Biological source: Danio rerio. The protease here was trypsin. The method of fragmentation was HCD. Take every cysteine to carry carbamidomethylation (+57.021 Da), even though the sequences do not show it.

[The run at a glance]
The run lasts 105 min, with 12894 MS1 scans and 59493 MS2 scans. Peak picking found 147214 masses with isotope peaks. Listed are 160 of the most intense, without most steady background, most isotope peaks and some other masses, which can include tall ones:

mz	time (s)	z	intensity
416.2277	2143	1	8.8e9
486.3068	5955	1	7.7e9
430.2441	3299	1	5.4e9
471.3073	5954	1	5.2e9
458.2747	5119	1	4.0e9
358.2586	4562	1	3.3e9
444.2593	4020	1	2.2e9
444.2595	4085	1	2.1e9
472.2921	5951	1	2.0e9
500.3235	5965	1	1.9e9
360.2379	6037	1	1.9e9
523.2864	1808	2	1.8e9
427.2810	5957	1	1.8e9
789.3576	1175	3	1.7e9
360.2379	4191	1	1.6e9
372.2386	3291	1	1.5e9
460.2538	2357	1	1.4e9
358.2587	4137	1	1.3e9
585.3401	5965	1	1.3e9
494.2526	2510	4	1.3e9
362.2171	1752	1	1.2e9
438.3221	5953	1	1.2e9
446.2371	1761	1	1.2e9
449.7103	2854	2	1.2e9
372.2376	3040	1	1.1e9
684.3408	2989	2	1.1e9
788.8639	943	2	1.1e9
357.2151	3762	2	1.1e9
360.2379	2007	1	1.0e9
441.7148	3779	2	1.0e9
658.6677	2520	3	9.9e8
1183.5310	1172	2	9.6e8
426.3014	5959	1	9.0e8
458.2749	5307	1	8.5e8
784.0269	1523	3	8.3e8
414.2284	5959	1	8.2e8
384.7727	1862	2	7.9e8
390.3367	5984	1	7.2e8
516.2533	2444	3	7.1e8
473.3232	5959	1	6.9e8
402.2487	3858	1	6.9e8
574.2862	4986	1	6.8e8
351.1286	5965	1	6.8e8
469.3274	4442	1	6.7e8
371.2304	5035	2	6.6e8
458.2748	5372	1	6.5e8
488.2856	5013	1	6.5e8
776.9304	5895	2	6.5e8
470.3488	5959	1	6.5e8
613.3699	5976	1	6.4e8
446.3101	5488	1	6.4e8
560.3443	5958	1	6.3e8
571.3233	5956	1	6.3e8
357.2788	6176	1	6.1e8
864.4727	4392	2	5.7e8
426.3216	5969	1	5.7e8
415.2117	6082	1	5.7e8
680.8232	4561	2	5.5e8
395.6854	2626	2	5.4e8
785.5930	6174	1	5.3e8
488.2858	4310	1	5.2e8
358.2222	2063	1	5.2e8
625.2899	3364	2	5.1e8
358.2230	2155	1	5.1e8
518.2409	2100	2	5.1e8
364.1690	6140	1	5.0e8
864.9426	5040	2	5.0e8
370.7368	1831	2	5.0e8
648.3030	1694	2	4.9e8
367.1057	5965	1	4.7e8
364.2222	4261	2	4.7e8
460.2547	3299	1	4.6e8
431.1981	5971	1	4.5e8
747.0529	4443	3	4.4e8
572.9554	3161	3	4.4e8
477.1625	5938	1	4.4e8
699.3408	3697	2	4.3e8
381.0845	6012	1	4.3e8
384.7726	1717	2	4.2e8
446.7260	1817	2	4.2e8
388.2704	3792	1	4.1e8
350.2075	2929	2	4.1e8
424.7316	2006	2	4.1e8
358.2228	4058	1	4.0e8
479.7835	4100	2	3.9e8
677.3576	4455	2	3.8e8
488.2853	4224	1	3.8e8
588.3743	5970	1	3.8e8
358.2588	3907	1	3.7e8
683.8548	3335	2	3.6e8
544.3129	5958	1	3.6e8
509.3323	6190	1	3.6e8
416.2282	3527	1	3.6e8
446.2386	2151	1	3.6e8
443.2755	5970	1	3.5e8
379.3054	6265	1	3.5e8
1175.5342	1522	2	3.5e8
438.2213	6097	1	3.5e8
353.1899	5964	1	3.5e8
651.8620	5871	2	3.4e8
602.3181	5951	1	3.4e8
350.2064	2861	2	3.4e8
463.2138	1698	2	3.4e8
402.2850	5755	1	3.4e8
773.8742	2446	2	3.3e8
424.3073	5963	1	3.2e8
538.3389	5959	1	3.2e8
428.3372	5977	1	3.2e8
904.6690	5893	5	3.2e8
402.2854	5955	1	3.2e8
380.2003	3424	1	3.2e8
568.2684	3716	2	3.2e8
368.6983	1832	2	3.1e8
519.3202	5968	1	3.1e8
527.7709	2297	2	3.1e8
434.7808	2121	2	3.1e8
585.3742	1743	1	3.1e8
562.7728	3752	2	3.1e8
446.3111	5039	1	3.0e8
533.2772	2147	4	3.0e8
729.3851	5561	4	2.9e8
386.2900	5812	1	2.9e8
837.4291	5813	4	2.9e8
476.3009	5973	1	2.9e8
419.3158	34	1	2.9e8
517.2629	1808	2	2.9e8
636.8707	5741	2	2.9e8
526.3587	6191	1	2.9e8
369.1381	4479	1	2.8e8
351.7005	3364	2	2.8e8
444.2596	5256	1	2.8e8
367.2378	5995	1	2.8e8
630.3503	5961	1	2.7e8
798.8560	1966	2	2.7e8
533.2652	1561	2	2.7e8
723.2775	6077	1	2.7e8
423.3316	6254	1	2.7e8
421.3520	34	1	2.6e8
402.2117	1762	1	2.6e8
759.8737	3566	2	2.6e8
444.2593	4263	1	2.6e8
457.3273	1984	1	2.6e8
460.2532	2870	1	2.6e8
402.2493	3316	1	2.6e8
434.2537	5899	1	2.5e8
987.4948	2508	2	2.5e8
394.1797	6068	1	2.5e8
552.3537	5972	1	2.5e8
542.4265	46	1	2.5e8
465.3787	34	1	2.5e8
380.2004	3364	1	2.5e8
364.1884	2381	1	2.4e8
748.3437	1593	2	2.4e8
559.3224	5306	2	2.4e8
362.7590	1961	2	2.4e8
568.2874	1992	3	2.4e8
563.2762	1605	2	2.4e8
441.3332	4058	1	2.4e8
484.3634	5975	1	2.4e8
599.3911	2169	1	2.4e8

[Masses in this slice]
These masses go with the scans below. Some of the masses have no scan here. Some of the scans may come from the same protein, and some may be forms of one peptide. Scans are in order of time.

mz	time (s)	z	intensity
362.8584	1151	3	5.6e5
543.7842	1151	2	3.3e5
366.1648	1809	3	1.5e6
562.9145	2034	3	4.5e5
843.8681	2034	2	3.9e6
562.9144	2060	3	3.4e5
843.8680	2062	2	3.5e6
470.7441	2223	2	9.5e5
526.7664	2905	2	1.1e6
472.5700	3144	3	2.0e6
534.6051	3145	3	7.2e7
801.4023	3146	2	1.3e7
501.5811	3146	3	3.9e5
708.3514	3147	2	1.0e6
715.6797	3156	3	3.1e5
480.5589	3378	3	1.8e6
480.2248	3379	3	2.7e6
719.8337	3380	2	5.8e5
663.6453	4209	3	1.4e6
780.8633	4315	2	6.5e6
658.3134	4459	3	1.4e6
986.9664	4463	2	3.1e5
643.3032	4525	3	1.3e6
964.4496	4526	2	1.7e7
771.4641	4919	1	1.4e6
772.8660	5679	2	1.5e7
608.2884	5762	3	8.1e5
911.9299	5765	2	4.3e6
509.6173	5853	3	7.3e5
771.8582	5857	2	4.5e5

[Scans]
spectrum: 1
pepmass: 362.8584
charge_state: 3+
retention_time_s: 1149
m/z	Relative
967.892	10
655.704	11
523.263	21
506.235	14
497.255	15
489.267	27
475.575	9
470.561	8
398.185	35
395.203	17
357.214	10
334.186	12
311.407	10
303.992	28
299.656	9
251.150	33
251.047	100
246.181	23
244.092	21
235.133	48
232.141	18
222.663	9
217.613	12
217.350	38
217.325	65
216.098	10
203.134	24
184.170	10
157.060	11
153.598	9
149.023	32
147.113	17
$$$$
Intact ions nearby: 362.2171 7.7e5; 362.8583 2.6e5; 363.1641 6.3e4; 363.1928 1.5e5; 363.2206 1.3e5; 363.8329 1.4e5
Peak labels:
y_1 +K	147.113
y_2 +V	246.181
y_4 +NE	489.267
b_2 +LH	251.150
b_3 +M(ox)	398.185
b_4 +V	497.255
b_5^2 +T	299.656
y_3-H2O	357.214
b_3-CH4SO	334.186
Peptide call: LHM(ox)VTNEVK (0.99)
Source protein: ATP synthase subunit b (atp5pb, Q5XJJ3)

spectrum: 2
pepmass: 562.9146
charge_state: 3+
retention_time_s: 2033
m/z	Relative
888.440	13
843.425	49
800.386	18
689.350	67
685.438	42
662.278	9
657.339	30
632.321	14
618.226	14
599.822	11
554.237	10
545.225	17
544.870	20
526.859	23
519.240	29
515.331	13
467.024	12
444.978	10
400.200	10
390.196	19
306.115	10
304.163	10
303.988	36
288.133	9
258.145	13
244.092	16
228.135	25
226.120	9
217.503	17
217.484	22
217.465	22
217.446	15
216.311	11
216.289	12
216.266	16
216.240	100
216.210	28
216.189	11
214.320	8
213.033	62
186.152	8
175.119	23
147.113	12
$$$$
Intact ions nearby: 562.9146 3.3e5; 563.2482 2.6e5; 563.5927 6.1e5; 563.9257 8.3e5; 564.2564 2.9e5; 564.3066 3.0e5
Peak labels:
y_1 +K	147.113
y_3 +NE	390.196
y_4 +E	519.240
y_5 +I	632.321
y_6 +G	689.350
y_8 +AQ	888.440
b_2 +DQ	244.092
y_2-H2O	258.145
y_7-NH3	800.386
y_7-H2O^2	400.200
b_6-H2O	618.226
Peptide call: DQSM(ox)ASYAQGIENEK (0.99)
Source protein: ATP synthase subunit b (atp5pb, Q5XJJ3)

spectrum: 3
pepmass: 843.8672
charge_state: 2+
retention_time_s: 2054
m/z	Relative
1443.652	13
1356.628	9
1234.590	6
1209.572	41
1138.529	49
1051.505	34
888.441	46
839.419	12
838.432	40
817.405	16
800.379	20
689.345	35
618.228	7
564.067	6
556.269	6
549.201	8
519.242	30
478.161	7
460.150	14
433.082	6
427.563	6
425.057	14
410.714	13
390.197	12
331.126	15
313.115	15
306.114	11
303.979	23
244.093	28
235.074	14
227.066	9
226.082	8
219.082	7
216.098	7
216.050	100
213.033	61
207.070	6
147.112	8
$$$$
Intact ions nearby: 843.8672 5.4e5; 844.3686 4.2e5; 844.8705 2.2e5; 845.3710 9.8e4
The same neutral mass as scan 2, at another charge and at about the same time. Shared peaks include that scan's b_2, y_1, y_3, y_4, y_6 and y_8.
Peak labels:
y_1 +K	147.112
y_3 +NE	390.197
y_4 +E	519.242
y_6 +GI	689.345
y_7 +Q	817.405
y_8 +A	888.441
y_9 +Y	1051.505
y_10 +S	1138.529
y_11 +A	1209.572
y_12 +M(ox)	1356.628
y_13 +S	1443.652
b_2 +DQ	244.093
b_3 +S	331.126
b_4 +M(ox)	478.161
b_5 +A	549.201
y_7-NH3	800.379
b_2-H2O	226.082
b_2-NH3	227.066
b_3-H2O	313.115
b_4-H2O	460.150
b_6-H2O	618.228
a_2	216.098
int. M(ox)A	219.082
int. SM(ox)	235.074
int. SM(ox)A	306.114
Peptide call: DQSM(ox)ASYAQGIENEK (0.99)
Source protein: ATP synthase subunit b (atp5pb, Q5XJJ3)

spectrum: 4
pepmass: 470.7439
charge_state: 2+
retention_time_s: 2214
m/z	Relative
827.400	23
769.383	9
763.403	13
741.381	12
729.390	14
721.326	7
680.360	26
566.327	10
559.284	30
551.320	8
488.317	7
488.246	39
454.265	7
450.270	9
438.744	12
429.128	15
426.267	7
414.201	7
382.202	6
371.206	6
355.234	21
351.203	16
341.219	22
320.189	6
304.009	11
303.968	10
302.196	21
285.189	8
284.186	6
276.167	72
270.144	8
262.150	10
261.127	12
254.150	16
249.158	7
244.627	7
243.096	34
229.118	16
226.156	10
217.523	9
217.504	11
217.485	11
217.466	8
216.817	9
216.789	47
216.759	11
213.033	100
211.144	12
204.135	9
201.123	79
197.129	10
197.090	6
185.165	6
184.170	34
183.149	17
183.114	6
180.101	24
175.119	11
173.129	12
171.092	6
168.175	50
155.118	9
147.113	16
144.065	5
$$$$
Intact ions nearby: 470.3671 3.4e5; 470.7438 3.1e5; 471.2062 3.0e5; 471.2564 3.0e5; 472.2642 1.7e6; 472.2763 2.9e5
Peak labels:
y_1 +K	147.113
y_2 +G	204.135
y_3 +F	351.203
y_4 +V	450.270
y_5 +T	551.320
y_5^2	276.167
y_6 +E	680.360
y_7 +M(ox)	827.400
y_7^2	414.201
b_2 +IM(ox)	261.127
y_7-CH4SO	763.403
y_7-CH4SO^2	382.202
b_2-CH4SO	197.129
p-CH4SO^2	438.744
Peptide call: IM(ox)ETVFGK (0.99)
Source protein: Opsin-1, short-wave-sensitive 1 (opn1sw1, Q9W6A9)

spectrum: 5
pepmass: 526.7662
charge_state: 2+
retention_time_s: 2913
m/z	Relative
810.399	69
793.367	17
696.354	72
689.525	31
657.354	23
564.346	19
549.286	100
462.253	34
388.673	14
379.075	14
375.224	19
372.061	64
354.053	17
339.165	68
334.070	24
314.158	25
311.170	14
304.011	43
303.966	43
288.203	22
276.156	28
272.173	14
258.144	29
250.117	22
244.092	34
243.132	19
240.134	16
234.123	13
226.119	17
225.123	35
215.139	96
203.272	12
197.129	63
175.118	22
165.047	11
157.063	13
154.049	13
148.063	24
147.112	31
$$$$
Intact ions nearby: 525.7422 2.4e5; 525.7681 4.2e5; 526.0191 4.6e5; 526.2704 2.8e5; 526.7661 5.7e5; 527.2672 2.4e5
Peak labels:
y_1 +K	147.112
y_2 +E	276.156
y_3 +V	375.224
y_4 +S	462.253
y_5 +S	549.286
y_6 +F	696.354
y_7 +N	810.399
b_2 +EL	243.132
y_2-H2O	258.144
y_7-NH3	793.367
b_2-H2O	225.123
b_3-H2O	339.165
a_2	215.139
Peptide call: ELNFSSVEK (0.99)
Source protein: Retinal rod rhodopsin-sensitive cGMP 3',5'-cyclic phosphodiesterase subunit delta (pde6d, Q6DH83)

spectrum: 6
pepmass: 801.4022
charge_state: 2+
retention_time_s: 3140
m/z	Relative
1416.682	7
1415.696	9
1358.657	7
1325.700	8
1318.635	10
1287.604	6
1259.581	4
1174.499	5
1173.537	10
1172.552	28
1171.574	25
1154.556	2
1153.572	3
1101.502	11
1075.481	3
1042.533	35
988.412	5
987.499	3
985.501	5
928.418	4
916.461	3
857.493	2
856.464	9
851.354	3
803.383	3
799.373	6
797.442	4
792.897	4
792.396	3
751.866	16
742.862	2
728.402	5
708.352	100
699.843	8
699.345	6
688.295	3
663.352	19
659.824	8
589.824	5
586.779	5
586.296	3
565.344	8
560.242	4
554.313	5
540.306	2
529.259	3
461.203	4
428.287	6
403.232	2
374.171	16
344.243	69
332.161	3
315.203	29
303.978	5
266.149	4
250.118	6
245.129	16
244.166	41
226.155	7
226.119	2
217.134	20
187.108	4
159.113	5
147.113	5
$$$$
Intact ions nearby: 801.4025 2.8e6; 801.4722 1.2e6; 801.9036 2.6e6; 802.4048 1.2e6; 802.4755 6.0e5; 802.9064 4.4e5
Peak labels:
y_1 +K	147.113
y_2 +P	244.166
y_3 +A	315.203
y_4 +I	428.287
y_5 +H	565.344
y_6 +Y	728.402
y_7 +Q	856.464
y_8 +E	985.501
y_9 +G	1042.533
y_10 +E	1171.574
y_10^2	586.296
y_11 +F	1318.635
y_11^2	659.824
y_12 +P	1415.696
y_12^2	708.352
y_13^2 +S	751.866
b_2 +VS	187.108
b_11	1287.604
y_2-H2O	226.155
y_10-H2O	1153.572
y_10-NH3	1154.556
y_12-H2O^2	699.345
y_12-NH3^2	699.843
y_13-H2O^2	742.862
b_3-H2O	266.149
a_2	159.113
p-H2O^2	792.396
p-NH3^2	792.897
int. PF-CO	217.134
int. PF	245.129
int. SPF	332.161
int. PFE	374.171
int. SPFE	461.203
int. PFEGEQ	688.295
Peptide call: VSPFEGEQYHIAPK (0.99)
Source protein: Opsin-1, short-wave-sensitive 1 (opn1sw1, Q9W6A9)

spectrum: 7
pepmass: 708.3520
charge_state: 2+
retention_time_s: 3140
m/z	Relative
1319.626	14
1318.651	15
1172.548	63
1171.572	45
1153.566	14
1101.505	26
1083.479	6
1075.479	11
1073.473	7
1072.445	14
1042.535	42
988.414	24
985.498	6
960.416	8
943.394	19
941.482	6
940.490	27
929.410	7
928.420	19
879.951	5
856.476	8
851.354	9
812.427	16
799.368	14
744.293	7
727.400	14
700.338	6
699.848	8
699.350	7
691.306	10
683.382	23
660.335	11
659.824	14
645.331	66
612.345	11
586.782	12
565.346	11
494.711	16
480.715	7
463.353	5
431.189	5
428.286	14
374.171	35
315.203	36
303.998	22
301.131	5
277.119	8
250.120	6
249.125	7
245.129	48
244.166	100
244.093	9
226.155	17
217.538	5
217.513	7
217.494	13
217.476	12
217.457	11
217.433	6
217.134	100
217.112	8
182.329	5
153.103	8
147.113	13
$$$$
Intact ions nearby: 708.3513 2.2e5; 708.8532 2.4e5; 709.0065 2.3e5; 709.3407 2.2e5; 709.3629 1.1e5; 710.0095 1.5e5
Against scan 6, this peptide measures about 186.10 Da lighter. The two peak together, so the shorter may have broken off the longer in the ion source. Recurring here: that scan's y_4, y_5, y_7, y_8, y_9, y_10, y_11 and y_11^2. Shifted by that mass: scan 6's b_11 to 1101.505 (b_9 here).
Peak labels:
y_1 +K	147.113
y_2 +P	244.166
y_3 +A	315.203
y_4 +I	428.286
y_5 +H	565.346
y_7 +QY	856.476
y_8 +E	985.498
y_9 +G	1042.535
y_10 +E	1171.572
y_11 +F	1318.651
y_11^2	659.824
b_2 +PF	245.129
b_3 +E	374.171
b_4 +G	431.189
b_7 +EQY	851.354
b_8 +H	988.414
b_8^2	494.711
b_9 +I	1101.505
b_10 +A	1172.548
y_2-H2O	226.155
y_10-H2O	1153.566
b_9-H2O	1083.479
a_2	217.134
a_8	960.416
p-H2O^2	699.350
p-NH3^2	699.848
int. FE-CO	249.125
int. FE	277.119
int. YH	301.131
Peptide call: PFEGEQYHIAPK (0.99)
Source protein: Opsin-1, short-wave-sensitive 1 (opn1sw1, Q9W6A9)

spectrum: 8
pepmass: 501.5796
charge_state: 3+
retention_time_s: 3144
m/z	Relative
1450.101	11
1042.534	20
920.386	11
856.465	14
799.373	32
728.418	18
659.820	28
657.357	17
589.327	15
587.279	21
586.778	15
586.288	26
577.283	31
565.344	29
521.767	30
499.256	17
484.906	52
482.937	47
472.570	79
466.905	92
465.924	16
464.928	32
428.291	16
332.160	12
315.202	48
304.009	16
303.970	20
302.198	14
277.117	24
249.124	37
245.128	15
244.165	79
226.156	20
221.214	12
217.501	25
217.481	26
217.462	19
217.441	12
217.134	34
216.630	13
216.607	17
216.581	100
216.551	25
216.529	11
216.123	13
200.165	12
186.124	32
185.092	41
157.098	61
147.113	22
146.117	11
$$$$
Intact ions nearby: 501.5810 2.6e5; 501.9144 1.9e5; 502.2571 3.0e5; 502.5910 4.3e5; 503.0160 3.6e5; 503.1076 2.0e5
Against scan 7, the neutral mass is about 87.03 Da heavier. The two peak together, so the shorter may have broken off the longer in the ion source. The peaks in common include scan 7's y_1, y_2, y_3, y_4, y_5, y_7, y_9 and y_11^2. Shifted by that mass: that scan's b_2 to 332.160 (b_3 here).
Peak labels:
y_1 +K	147.113
y_2 +P	244.165
y_3 +A	315.202
y_4 +I	428.291
y_5 +H	565.344
y_6 +Y	728.418
y_7 +Q	856.465
y_9 +GE	1042.534
y_9^2	521.767
y_10^2 +E	586.288
y_11^2 +F	659.820
y_12^3 +P	472.570
b_2 +SP	185.092
b_3 +F	332.160
y_2-H2O	226.156
y_10-H2O^2	577.283
b_8-H2O	920.386
a_2	157.098
Peptide call: SPFEGEQYHIAPK (0.99)
Source protein: Opsin-1, short-wave-sensitive 1 (opn1sw1, Q9W6A9)

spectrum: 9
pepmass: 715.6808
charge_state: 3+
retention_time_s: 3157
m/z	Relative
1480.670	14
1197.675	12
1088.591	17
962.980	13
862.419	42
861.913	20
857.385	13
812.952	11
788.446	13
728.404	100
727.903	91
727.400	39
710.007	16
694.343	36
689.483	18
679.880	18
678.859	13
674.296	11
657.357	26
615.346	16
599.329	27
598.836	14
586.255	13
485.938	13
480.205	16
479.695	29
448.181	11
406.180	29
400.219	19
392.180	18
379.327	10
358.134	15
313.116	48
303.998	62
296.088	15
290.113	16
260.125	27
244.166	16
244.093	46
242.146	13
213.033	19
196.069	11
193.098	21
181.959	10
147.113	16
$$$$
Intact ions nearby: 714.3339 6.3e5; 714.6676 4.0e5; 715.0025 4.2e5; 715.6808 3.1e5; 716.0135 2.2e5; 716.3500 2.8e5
Peak labels:
y_1 +K	147.113
y_7	788.446
y_9 +NW	1088.591
b_5	674.296
b_6^2 +H	406.180
b_7^2 +M(ox)	479.695
b_9^2 +VN	586.255
b_13^2	857.385
p-NH3^3	710.007
Peptide call: RMEQEHM(ox)VNWVEQSVVK (0.90)
Source protein: ATP synthase subunit b (atp5pb, Q5XJJ3)

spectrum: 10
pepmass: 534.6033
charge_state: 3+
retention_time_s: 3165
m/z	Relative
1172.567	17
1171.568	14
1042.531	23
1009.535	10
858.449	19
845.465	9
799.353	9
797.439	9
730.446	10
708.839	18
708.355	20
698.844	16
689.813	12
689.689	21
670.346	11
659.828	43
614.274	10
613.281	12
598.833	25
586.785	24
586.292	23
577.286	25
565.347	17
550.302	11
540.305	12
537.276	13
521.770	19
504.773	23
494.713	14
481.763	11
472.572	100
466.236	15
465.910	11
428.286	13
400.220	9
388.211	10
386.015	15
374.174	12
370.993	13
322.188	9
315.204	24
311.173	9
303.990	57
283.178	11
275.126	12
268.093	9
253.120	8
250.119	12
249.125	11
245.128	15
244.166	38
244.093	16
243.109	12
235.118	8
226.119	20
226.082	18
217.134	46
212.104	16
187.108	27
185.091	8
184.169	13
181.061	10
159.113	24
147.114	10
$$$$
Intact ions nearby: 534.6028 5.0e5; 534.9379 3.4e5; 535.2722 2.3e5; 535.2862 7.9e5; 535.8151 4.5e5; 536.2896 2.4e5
Same neutral mass as scan 6, at another charge and at about the same time. Shared peaks include scan 6's y_3, y_4, y_5, y_9, y_10, y_10^2, y_11^2 and y_12^2.
Peak labels:
y_1 +K	147.114
y_2 +P	244.166
y_3 +A	315.204
y_4 +I	428.286
y_5 +H	565.347
y_5^2	283.178
y_9	1042.531
y_9^2	521.770
y_10 +E	1171.568
y_10^2	586.292
y_11^2 +F	659.828
y_12^2 +P	708.355
y_12^3	472.572
b_2 +VS	187.108
y_10-H2O^2	577.286
a_2	159.113
int. HIA	322.188
int. PFE	374.174
y_10 isotope	1172.567
Peptide call: VSPFEGEQYHIAPK (0.99)
Source protein: Opsin-1, short-wave-sensitive 1 (opn1sw1, Q9W6A9)

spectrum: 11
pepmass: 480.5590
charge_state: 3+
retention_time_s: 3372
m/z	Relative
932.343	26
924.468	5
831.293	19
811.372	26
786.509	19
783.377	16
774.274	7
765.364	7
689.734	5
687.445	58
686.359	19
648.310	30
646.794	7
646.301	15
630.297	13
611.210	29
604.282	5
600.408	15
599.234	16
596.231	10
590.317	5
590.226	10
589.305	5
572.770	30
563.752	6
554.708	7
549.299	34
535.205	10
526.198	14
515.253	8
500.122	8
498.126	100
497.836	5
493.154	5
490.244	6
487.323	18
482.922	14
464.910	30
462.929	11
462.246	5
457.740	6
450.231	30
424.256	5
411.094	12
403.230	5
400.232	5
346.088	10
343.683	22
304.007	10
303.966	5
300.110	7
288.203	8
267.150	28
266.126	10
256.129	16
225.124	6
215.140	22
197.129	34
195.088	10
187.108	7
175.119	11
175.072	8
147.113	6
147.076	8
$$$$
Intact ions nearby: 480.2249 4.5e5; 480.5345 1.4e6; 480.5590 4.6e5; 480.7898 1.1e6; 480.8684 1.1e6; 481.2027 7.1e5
Peak labels:
y_1 +R	175.119
y_4 +STS	450.231
y_5 +V	549.299
y_6 +H	686.359
y_6^2	343.683
y_8^2 +DL	457.740
y_9^2 +D	515.253
y_10^2 +D	572.770
y_11^2 +F	646.301
a_2	267.150
int. DDD	346.088
int. FDDD	493.154
Peptide call: FFDDDLHVSTSR with an M+1 precursor (0.99)
Source protein: Retinal rod rhodopsin-sensitive cGMP 3',5'-cyclic phosphodiesterase subunit delta (pde6d, Q6DH83)

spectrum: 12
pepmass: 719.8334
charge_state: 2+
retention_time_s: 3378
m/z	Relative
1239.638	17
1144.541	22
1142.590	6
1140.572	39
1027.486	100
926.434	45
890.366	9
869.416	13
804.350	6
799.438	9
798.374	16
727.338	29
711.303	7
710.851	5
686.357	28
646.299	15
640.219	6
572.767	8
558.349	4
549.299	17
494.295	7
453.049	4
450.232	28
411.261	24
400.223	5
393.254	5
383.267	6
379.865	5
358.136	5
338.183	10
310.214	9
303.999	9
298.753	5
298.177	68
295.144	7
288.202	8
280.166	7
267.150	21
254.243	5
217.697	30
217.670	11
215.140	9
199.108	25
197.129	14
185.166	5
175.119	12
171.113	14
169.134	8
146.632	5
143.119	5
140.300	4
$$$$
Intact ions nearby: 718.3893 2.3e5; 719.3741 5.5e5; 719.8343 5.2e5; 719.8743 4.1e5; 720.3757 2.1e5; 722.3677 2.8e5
Peak labels:
y_1 +R	175.119
y_4 +STS	450.232
y_5 +V	549.299
y_6 +H	686.357
y_7 +L	799.438
y_7^2	400.223
y_10^2 +DDD	572.767
y_11^2 +F	646.299
b_2 +FF	295.144
b_5 +DDD	640.219
b_7 +LH	890.366
a_2	267.150
Peptide call: FFDDDLHVSTSR (0.99)
Source protein: Retinal rod rhodopsin-sensitive cGMP 3',5'-cyclic phosphodiesterase subunit delta (pde6d, Q6DH83)

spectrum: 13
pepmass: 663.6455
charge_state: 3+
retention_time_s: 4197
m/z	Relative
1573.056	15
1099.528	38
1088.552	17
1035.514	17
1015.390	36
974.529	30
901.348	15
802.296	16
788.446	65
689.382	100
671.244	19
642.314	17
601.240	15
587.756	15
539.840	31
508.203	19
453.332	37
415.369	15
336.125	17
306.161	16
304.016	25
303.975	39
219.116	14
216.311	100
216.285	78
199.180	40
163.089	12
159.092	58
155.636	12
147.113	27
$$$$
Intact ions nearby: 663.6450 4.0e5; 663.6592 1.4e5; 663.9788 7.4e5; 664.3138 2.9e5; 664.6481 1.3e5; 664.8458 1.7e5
Compared with scan 9, the neutral mass is about 156.11 Da lighter. Shared peaks include scan 9's y_1 and y_7. Shifted by that mass, divided by the ion's charge: scan 9's b_9^2 to 508.203 (b_8^2 here).
Peak labels:
y_1 +K	147.113
y_6	689.382
y_7 +V	788.446
y_8 +W	974.529
y_9 +N	1088.552
b_5	671.244
b_5^2	336.125
b_6 +M	802.296
b_7 +V	901.348
b_8 +N	1015.390
b_8^2	508.203
b_9^2 +W	601.240
p-CH4SO^3	642.314
immonium W	159.092
Peptide call: M(ox)EQEHMVNWVEQSVVK (0.90)
Source protein: ATP synthase subunit b (atp5pb, Q5XJJ3)

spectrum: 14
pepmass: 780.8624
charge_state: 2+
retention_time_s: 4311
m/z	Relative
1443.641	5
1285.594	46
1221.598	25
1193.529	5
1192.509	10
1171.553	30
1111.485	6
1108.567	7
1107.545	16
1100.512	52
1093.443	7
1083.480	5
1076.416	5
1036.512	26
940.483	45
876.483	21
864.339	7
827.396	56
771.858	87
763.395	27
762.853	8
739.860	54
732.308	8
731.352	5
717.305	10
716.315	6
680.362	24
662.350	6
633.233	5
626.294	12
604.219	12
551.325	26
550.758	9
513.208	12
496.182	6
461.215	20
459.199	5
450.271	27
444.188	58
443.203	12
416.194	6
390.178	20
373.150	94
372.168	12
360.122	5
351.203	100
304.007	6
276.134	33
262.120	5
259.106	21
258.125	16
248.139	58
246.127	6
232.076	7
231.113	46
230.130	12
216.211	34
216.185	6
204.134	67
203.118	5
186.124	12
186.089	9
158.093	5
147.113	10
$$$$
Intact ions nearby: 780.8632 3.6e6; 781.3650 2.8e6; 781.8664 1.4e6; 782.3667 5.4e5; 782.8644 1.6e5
Relative to scan 4, the neutral mass is about 620.24 Da heavier. The peaks in common include that scan's y_1, y_2, y_3, y_4, y_5, y_6 and y_7.
Peak labels:
y_1 +K	147.113
y_2 +G	204.134
y_3 +F	351.203
y_4 +V	450.271
y_5 +T	551.325
y_6 +E	680.362
y_7 +M(ox)	827.396
y_8 +I	940.483
y_9 +C	1100.512
y_9^2	550.758
y_10 +A	1171.553
y_11 +N	1285.594
b_2 +QF	276.134
b_3 +N	390.178
b_4 +A	461.215
y_2-H2O	186.124
y_6-H2O	662.350
y_7-CH4SO	763.395
y_8-CH4SO	876.483
y_9-CH4SO	1036.512
y_9-NH3	1083.480
y_10-CH4SO	1107.545
y_11-CH4SO	1221.598
b_2-H2O	258.125
b_2-NH3	259.106
b_3-H2O	372.168
b_3-NH3	373.150
b_4-H2O	443.203
b_4-NH3	444.188
b_5-NH3	604.219
b_6-H2O	716.315
b_6-NH3	717.305
b_7-NH3	864.339
b_9-H2O	1093.443
b_10-H2O	1192.509
a_2	248.139
p-H2O^2	771.858
int. NA-CO	158.093
int. NA	186.089
int. AC	232.076
int. FN	262.120
Peptide call: QFNACIM(ox)ETVFGK (0.99)
Source protein: Opsin-1, short-wave-sensitive 1 (opn1sw1, Q9W6A9)

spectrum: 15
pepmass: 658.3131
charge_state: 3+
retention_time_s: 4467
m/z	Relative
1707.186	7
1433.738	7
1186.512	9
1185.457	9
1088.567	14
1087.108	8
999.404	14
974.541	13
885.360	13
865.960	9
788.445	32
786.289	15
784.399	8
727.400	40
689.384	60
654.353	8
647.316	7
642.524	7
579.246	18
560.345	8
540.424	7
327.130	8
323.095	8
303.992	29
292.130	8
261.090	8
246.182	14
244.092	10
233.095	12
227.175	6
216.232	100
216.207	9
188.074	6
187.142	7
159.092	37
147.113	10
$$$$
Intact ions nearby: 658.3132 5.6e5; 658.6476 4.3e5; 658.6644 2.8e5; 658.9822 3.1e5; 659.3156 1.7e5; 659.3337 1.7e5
Relative to scan 13, this peptide measures about 16.00 Da lighter. Shared peaks include scan 13's y_1, y_6, y_7, y_8 and y_9. Shifted by that mass: scan 13's b_6 to 786.289, b_7 to 885.360, b_8 to 999.404.
Peak labels:
y_1 +K	147.113
y_2 +V	246.182
y_5 +QSV	560.345
y_6 +E	689.384
y_7 +V	788.445
y_8 +W	974.541
y_9 +N	1088.567
b_2 +ME	261.090
b_6	786.289
b_7 +V	885.360
b_8 +N	999.404
a_2	233.095
immonium W	159.092
Peptide call: MEQEHMVNWVEQSVVK (0.99)
Source protein: ATP synthase subunit b (atp5pb, Q5XJJ3)

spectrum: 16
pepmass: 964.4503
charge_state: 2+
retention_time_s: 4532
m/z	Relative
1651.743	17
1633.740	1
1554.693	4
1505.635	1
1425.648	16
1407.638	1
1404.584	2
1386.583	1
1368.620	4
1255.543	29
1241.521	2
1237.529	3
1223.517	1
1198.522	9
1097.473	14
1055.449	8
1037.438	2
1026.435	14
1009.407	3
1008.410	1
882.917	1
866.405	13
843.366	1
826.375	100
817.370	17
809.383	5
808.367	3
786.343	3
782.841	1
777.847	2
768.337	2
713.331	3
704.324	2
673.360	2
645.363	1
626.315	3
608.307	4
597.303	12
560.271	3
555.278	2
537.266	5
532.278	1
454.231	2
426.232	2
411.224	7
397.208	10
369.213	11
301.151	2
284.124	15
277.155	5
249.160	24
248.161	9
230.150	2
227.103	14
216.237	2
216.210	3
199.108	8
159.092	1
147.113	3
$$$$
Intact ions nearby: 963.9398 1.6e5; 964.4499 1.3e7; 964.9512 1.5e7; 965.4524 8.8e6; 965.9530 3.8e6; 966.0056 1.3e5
Peak labels:
y_1 +K	147.113
y_2 +T	248.161
y_3 +Y	411.224
y_4 +W	597.303
y_6 +PD	809.383
y_7 +G	866.405
y_8 +C	1026.435
y_9 +A	1097.473
y_10 +T	1198.522
y_11 +G	1255.543
y_12 +L	1368.620
y_13 +G	1425.648
y_13^2	713.331
y_14 +E	1554.693
y_14^2	777.847
y_15 +P	1651.743
y_15^2	826.375
y_16^2 +I	882.917
b_2 +YI	277.155
b_5 +PEG	560.271
b_6 +L	673.360
y_2-H2O	230.150
y_8-NH3	1009.407
y_11-H2O	1237.529
y_13-H2O	1407.638
y_13-H2O^2	704.324
y_15-H2O	1633.740
y_15-H2O^2	817.370
a_2	249.160
a_5	532.278
a_6	645.363
int. PE-CO	199.108
int. PE	227.103
int. PEG	284.124
int. IPEG	397.208
int. PEGLG	454.231
int. PEGLGT	555.278
immonium W	159.092
Peptide call: YIPEGLGTACGPDWYTK (0.99)
Source protein: Opsin-1, short-wave-sensitive 1 (opn1sw1, Q9W6A9)

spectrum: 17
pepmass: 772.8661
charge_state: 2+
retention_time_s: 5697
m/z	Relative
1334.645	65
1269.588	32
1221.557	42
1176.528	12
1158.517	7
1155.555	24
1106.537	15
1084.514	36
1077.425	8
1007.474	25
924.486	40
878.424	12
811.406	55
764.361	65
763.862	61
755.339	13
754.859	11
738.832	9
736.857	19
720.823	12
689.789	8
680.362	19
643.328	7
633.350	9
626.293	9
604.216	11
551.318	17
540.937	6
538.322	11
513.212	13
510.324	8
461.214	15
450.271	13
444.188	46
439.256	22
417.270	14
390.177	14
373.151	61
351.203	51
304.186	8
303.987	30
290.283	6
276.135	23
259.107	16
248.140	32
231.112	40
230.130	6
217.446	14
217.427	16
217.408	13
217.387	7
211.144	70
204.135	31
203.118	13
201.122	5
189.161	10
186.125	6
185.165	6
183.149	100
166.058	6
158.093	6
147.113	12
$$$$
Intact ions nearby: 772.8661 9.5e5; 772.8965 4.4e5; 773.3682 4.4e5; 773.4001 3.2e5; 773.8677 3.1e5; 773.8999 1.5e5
Relative to scan 14, the neutral mass is about 15.99 Da lighter. Shared peaks include scan 14's b_3, b_4, y_1, y_2, y_3, y_4, y_5 and y_6. Moved by the same mass: scan 14's y_7 to 811.406, y_8 to 924.486, y_9 to 1084.514, y_10 to 1155.555, y_11 to 1269.588.
Peak labels:
y_1 +K	147.113
y_2 +G	204.135
y_3 +F	351.203
y_4 +V	450.271
y_5 +T	551.318
y_6 +E	680.362
y_7 +M	811.406
y_8 +I	924.486
y_9 +C	1084.514
y_10 +A	1155.555
y_11 +N	1269.588
b_2 +QF	276.135
b_3 +N	390.177
b_4 +A	461.214
y_2-H2O	186.125
y_11-H2O^2	626.293
b_2-NH3	259.107
b_3-NH3	373.151
b_4-NH3	444.188
b_5-NH3	604.216
b_10-H2O	1176.528
a_2	248.140
p-H2O^2	763.862
int. TV	201.122
p-H2O^2 isotope	764.361
Peptide call: QFNACIMETVFGK (0.99)
Source protein: Opsin-1, short-wave-sensitive 1 (opn1sw1, Q9W6A9)

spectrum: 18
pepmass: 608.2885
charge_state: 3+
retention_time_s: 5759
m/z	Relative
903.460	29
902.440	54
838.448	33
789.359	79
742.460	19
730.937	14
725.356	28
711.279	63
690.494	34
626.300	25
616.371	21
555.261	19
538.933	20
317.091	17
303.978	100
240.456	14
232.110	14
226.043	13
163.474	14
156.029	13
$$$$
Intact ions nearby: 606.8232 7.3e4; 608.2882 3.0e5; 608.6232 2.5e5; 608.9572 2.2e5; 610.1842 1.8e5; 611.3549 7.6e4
Peak labels:
y_4	555.261
y_5 +A	626.300
y_6 +Y	789.359
y_7 +I	902.440
b_6	711.279
y_7-CH4SO	838.448
b_3-H2O	317.091
Peptide call: SSCVYNPLIYAFM(ox)NK (0.90)
Source protein: Opsin-1, short-wave-sensitive 1 (opn1sw1, Q9W6A9)

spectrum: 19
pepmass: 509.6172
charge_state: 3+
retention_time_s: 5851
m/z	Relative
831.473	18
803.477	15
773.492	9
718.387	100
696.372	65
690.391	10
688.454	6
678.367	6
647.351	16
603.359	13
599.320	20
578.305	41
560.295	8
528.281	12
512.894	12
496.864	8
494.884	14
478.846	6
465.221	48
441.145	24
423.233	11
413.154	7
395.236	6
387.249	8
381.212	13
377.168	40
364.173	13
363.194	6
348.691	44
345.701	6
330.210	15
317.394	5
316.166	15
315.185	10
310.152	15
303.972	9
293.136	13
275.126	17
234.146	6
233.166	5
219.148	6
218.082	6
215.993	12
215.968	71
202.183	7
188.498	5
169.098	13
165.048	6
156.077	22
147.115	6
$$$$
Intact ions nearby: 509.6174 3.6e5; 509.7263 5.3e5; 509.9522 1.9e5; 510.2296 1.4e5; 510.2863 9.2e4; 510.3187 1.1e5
Peak labels:
y_1 +K	147.115
y_2 +S	234.146
y_3 +F	381.212
y_4 +F	528.281
y_5 +A	599.320
y_6 +P	696.372
y_6^2	348.691
b_5	647.351
b_6 +A	718.387
b_7 +I	831.473
y_6-H2O	678.367
a_6	690.391
a_7	803.477
int. PAF	316.166
Peptide call: DYRLVAIPAFFSK (0.99)
Source protein: Opsin-1, short-wave-sensitive 1 (opn1sw1, Q9W6A9)

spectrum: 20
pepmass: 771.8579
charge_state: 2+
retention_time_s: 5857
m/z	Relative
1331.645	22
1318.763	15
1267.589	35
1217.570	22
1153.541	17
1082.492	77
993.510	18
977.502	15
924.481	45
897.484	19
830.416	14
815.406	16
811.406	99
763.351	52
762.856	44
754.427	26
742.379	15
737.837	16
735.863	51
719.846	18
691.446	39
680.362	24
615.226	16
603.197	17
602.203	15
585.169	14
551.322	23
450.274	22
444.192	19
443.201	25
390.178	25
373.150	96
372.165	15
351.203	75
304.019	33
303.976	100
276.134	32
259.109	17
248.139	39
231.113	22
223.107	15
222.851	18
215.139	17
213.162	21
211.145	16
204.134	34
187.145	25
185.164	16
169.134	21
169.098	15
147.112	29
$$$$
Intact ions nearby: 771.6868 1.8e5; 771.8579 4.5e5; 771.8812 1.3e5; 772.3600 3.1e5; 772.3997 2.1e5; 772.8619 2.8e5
Against scan 14, the neutral mass is about 18.01 Da lighter. The peaks in common include scan 14's b_2, b_3, y_1, y_2, y_3, y_4 and y_5. Moved by the same mass: scan 14's y_9 to 1082.492, y_10 to 1153.541, y_11 to 1267.589.
Peak labels:
y_1 +K	147.112
y_2 +G	204.134
y_3 +F	351.203
y_4 +V	450.274
y_5 +T	551.322
y_9	1082.492
y_10 +A	1153.541
y_11 +N	1267.589
b_2 +QF	276.134
b_3 +N	390.178
b_2-NH3	259.109
b_3-H2O	372.165
b_3-NH3	373.150
b_4-H2O	443.201
b_4-NH3	444.192
a_2	248.139
p-H2O^2	762.856
p-NH3^2	763.351
Peptide call: QFNACIM(ox)E(-h2o)TVFGK (0.55); alternatively QFNACIM(ox)ET(-h2o)VFGK (0.05)
The fragments leave the site open.
Source protein: Opsin-1, short-wave-sensitive 1 (opn1sw1, Q9W6A9), if the peptide is right

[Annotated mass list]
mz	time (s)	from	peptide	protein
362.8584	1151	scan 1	LHM(ox)VTNEVK	atp5pb
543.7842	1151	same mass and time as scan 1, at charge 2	LHM(ox)VTNEVK	atp5pb
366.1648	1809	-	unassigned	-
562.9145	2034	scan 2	DQSM(ox)ASYAQGIENEK	atp5pb
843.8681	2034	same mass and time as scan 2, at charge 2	DQSM(ox)ASYAQGIENEK	atp5pb
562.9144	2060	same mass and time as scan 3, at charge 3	DQSM(ox)ASYAQGIENEK	atp5pb
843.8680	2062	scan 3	DQSM(ox)ASYAQGIENEK	atp5pb
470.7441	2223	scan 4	IM(ox)ETVFGK	opn1sw1
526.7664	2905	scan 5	ELNFSSVEK	pde6d
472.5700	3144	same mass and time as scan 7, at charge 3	PFEGEQYHIAPK	opn1sw1
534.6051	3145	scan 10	VSPFEGEQYHIAPK	opn1sw1
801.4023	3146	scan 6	VSPFEGEQYHIAPK	opn1sw1
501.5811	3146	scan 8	SPFEGEQYHIAPK	opn1sw1
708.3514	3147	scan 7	PFEGEQYHIAPK	opn1sw1
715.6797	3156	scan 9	RMEQEHM(ox)VNWVEQSVVK	atp5pb
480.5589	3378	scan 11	FFDDDLHVSTSR with an M+1 precursor	pde6d
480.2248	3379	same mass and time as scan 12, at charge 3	FFDDDLHVSTSR	pde6d
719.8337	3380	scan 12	FFDDDLHVSTSR	pde6d
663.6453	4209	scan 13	M(ox)EQEHMVNWVEQSVVK	atp5pb
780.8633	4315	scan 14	QFNACIM(ox)ETVFGK	opn1sw1
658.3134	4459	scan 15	MEQEHMVNWVEQSVVK	atp5pb
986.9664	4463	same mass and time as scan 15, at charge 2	MEQEHMVNWVEQSVVK	atp5pb
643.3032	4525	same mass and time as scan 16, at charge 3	YIPEGLGTACGPDWYTK	opn1sw1
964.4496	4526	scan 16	YIPEGLGTACGPDWYTK	opn1sw1
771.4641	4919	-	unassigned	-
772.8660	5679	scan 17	QFNACIMETVFGK	opn1sw1
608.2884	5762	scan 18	SSCVYNPLIYAFM(ox)NK	opn1sw1
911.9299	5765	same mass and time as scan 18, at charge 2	SSCVYNPLIYAFM(ox)NK	opn1sw1
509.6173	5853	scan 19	DYRLVAIPAFFSK	opn1sw1
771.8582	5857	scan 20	QFNACIM(ox)E(-h2o)TVFGK (uncertain)	opn1sw1, if the peptide is right

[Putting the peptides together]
- Scans 1, 2, 3, 9, 13 and 15: 4 peptides of ATP synthase subunit b (atp5pb, Q5XJJ3). These scans cover residues 136-150, 182-190 and 205-221 of its 252 residues.
- Scans 4, 6, 7, 8, 10, 14, 16, 17, 18 and 19: 8 peptides of Opsin-1, short-wave-sensitive 1 (opn1sw1, Q9W6A9). These scans cover residues 14-27, 171-187 and 277-317 of its 336 residues. Scan 20 may belong here too.
- Scans 5, 11 and 12: 2 peptides of Retinal rod rhodopsin-sensitive cGMP 3',5'-cyclic phosphodiesterase subunit delta (pde6d, Q6DH83). These scans cover residues 62-70 and 133-144 of its 150 residues.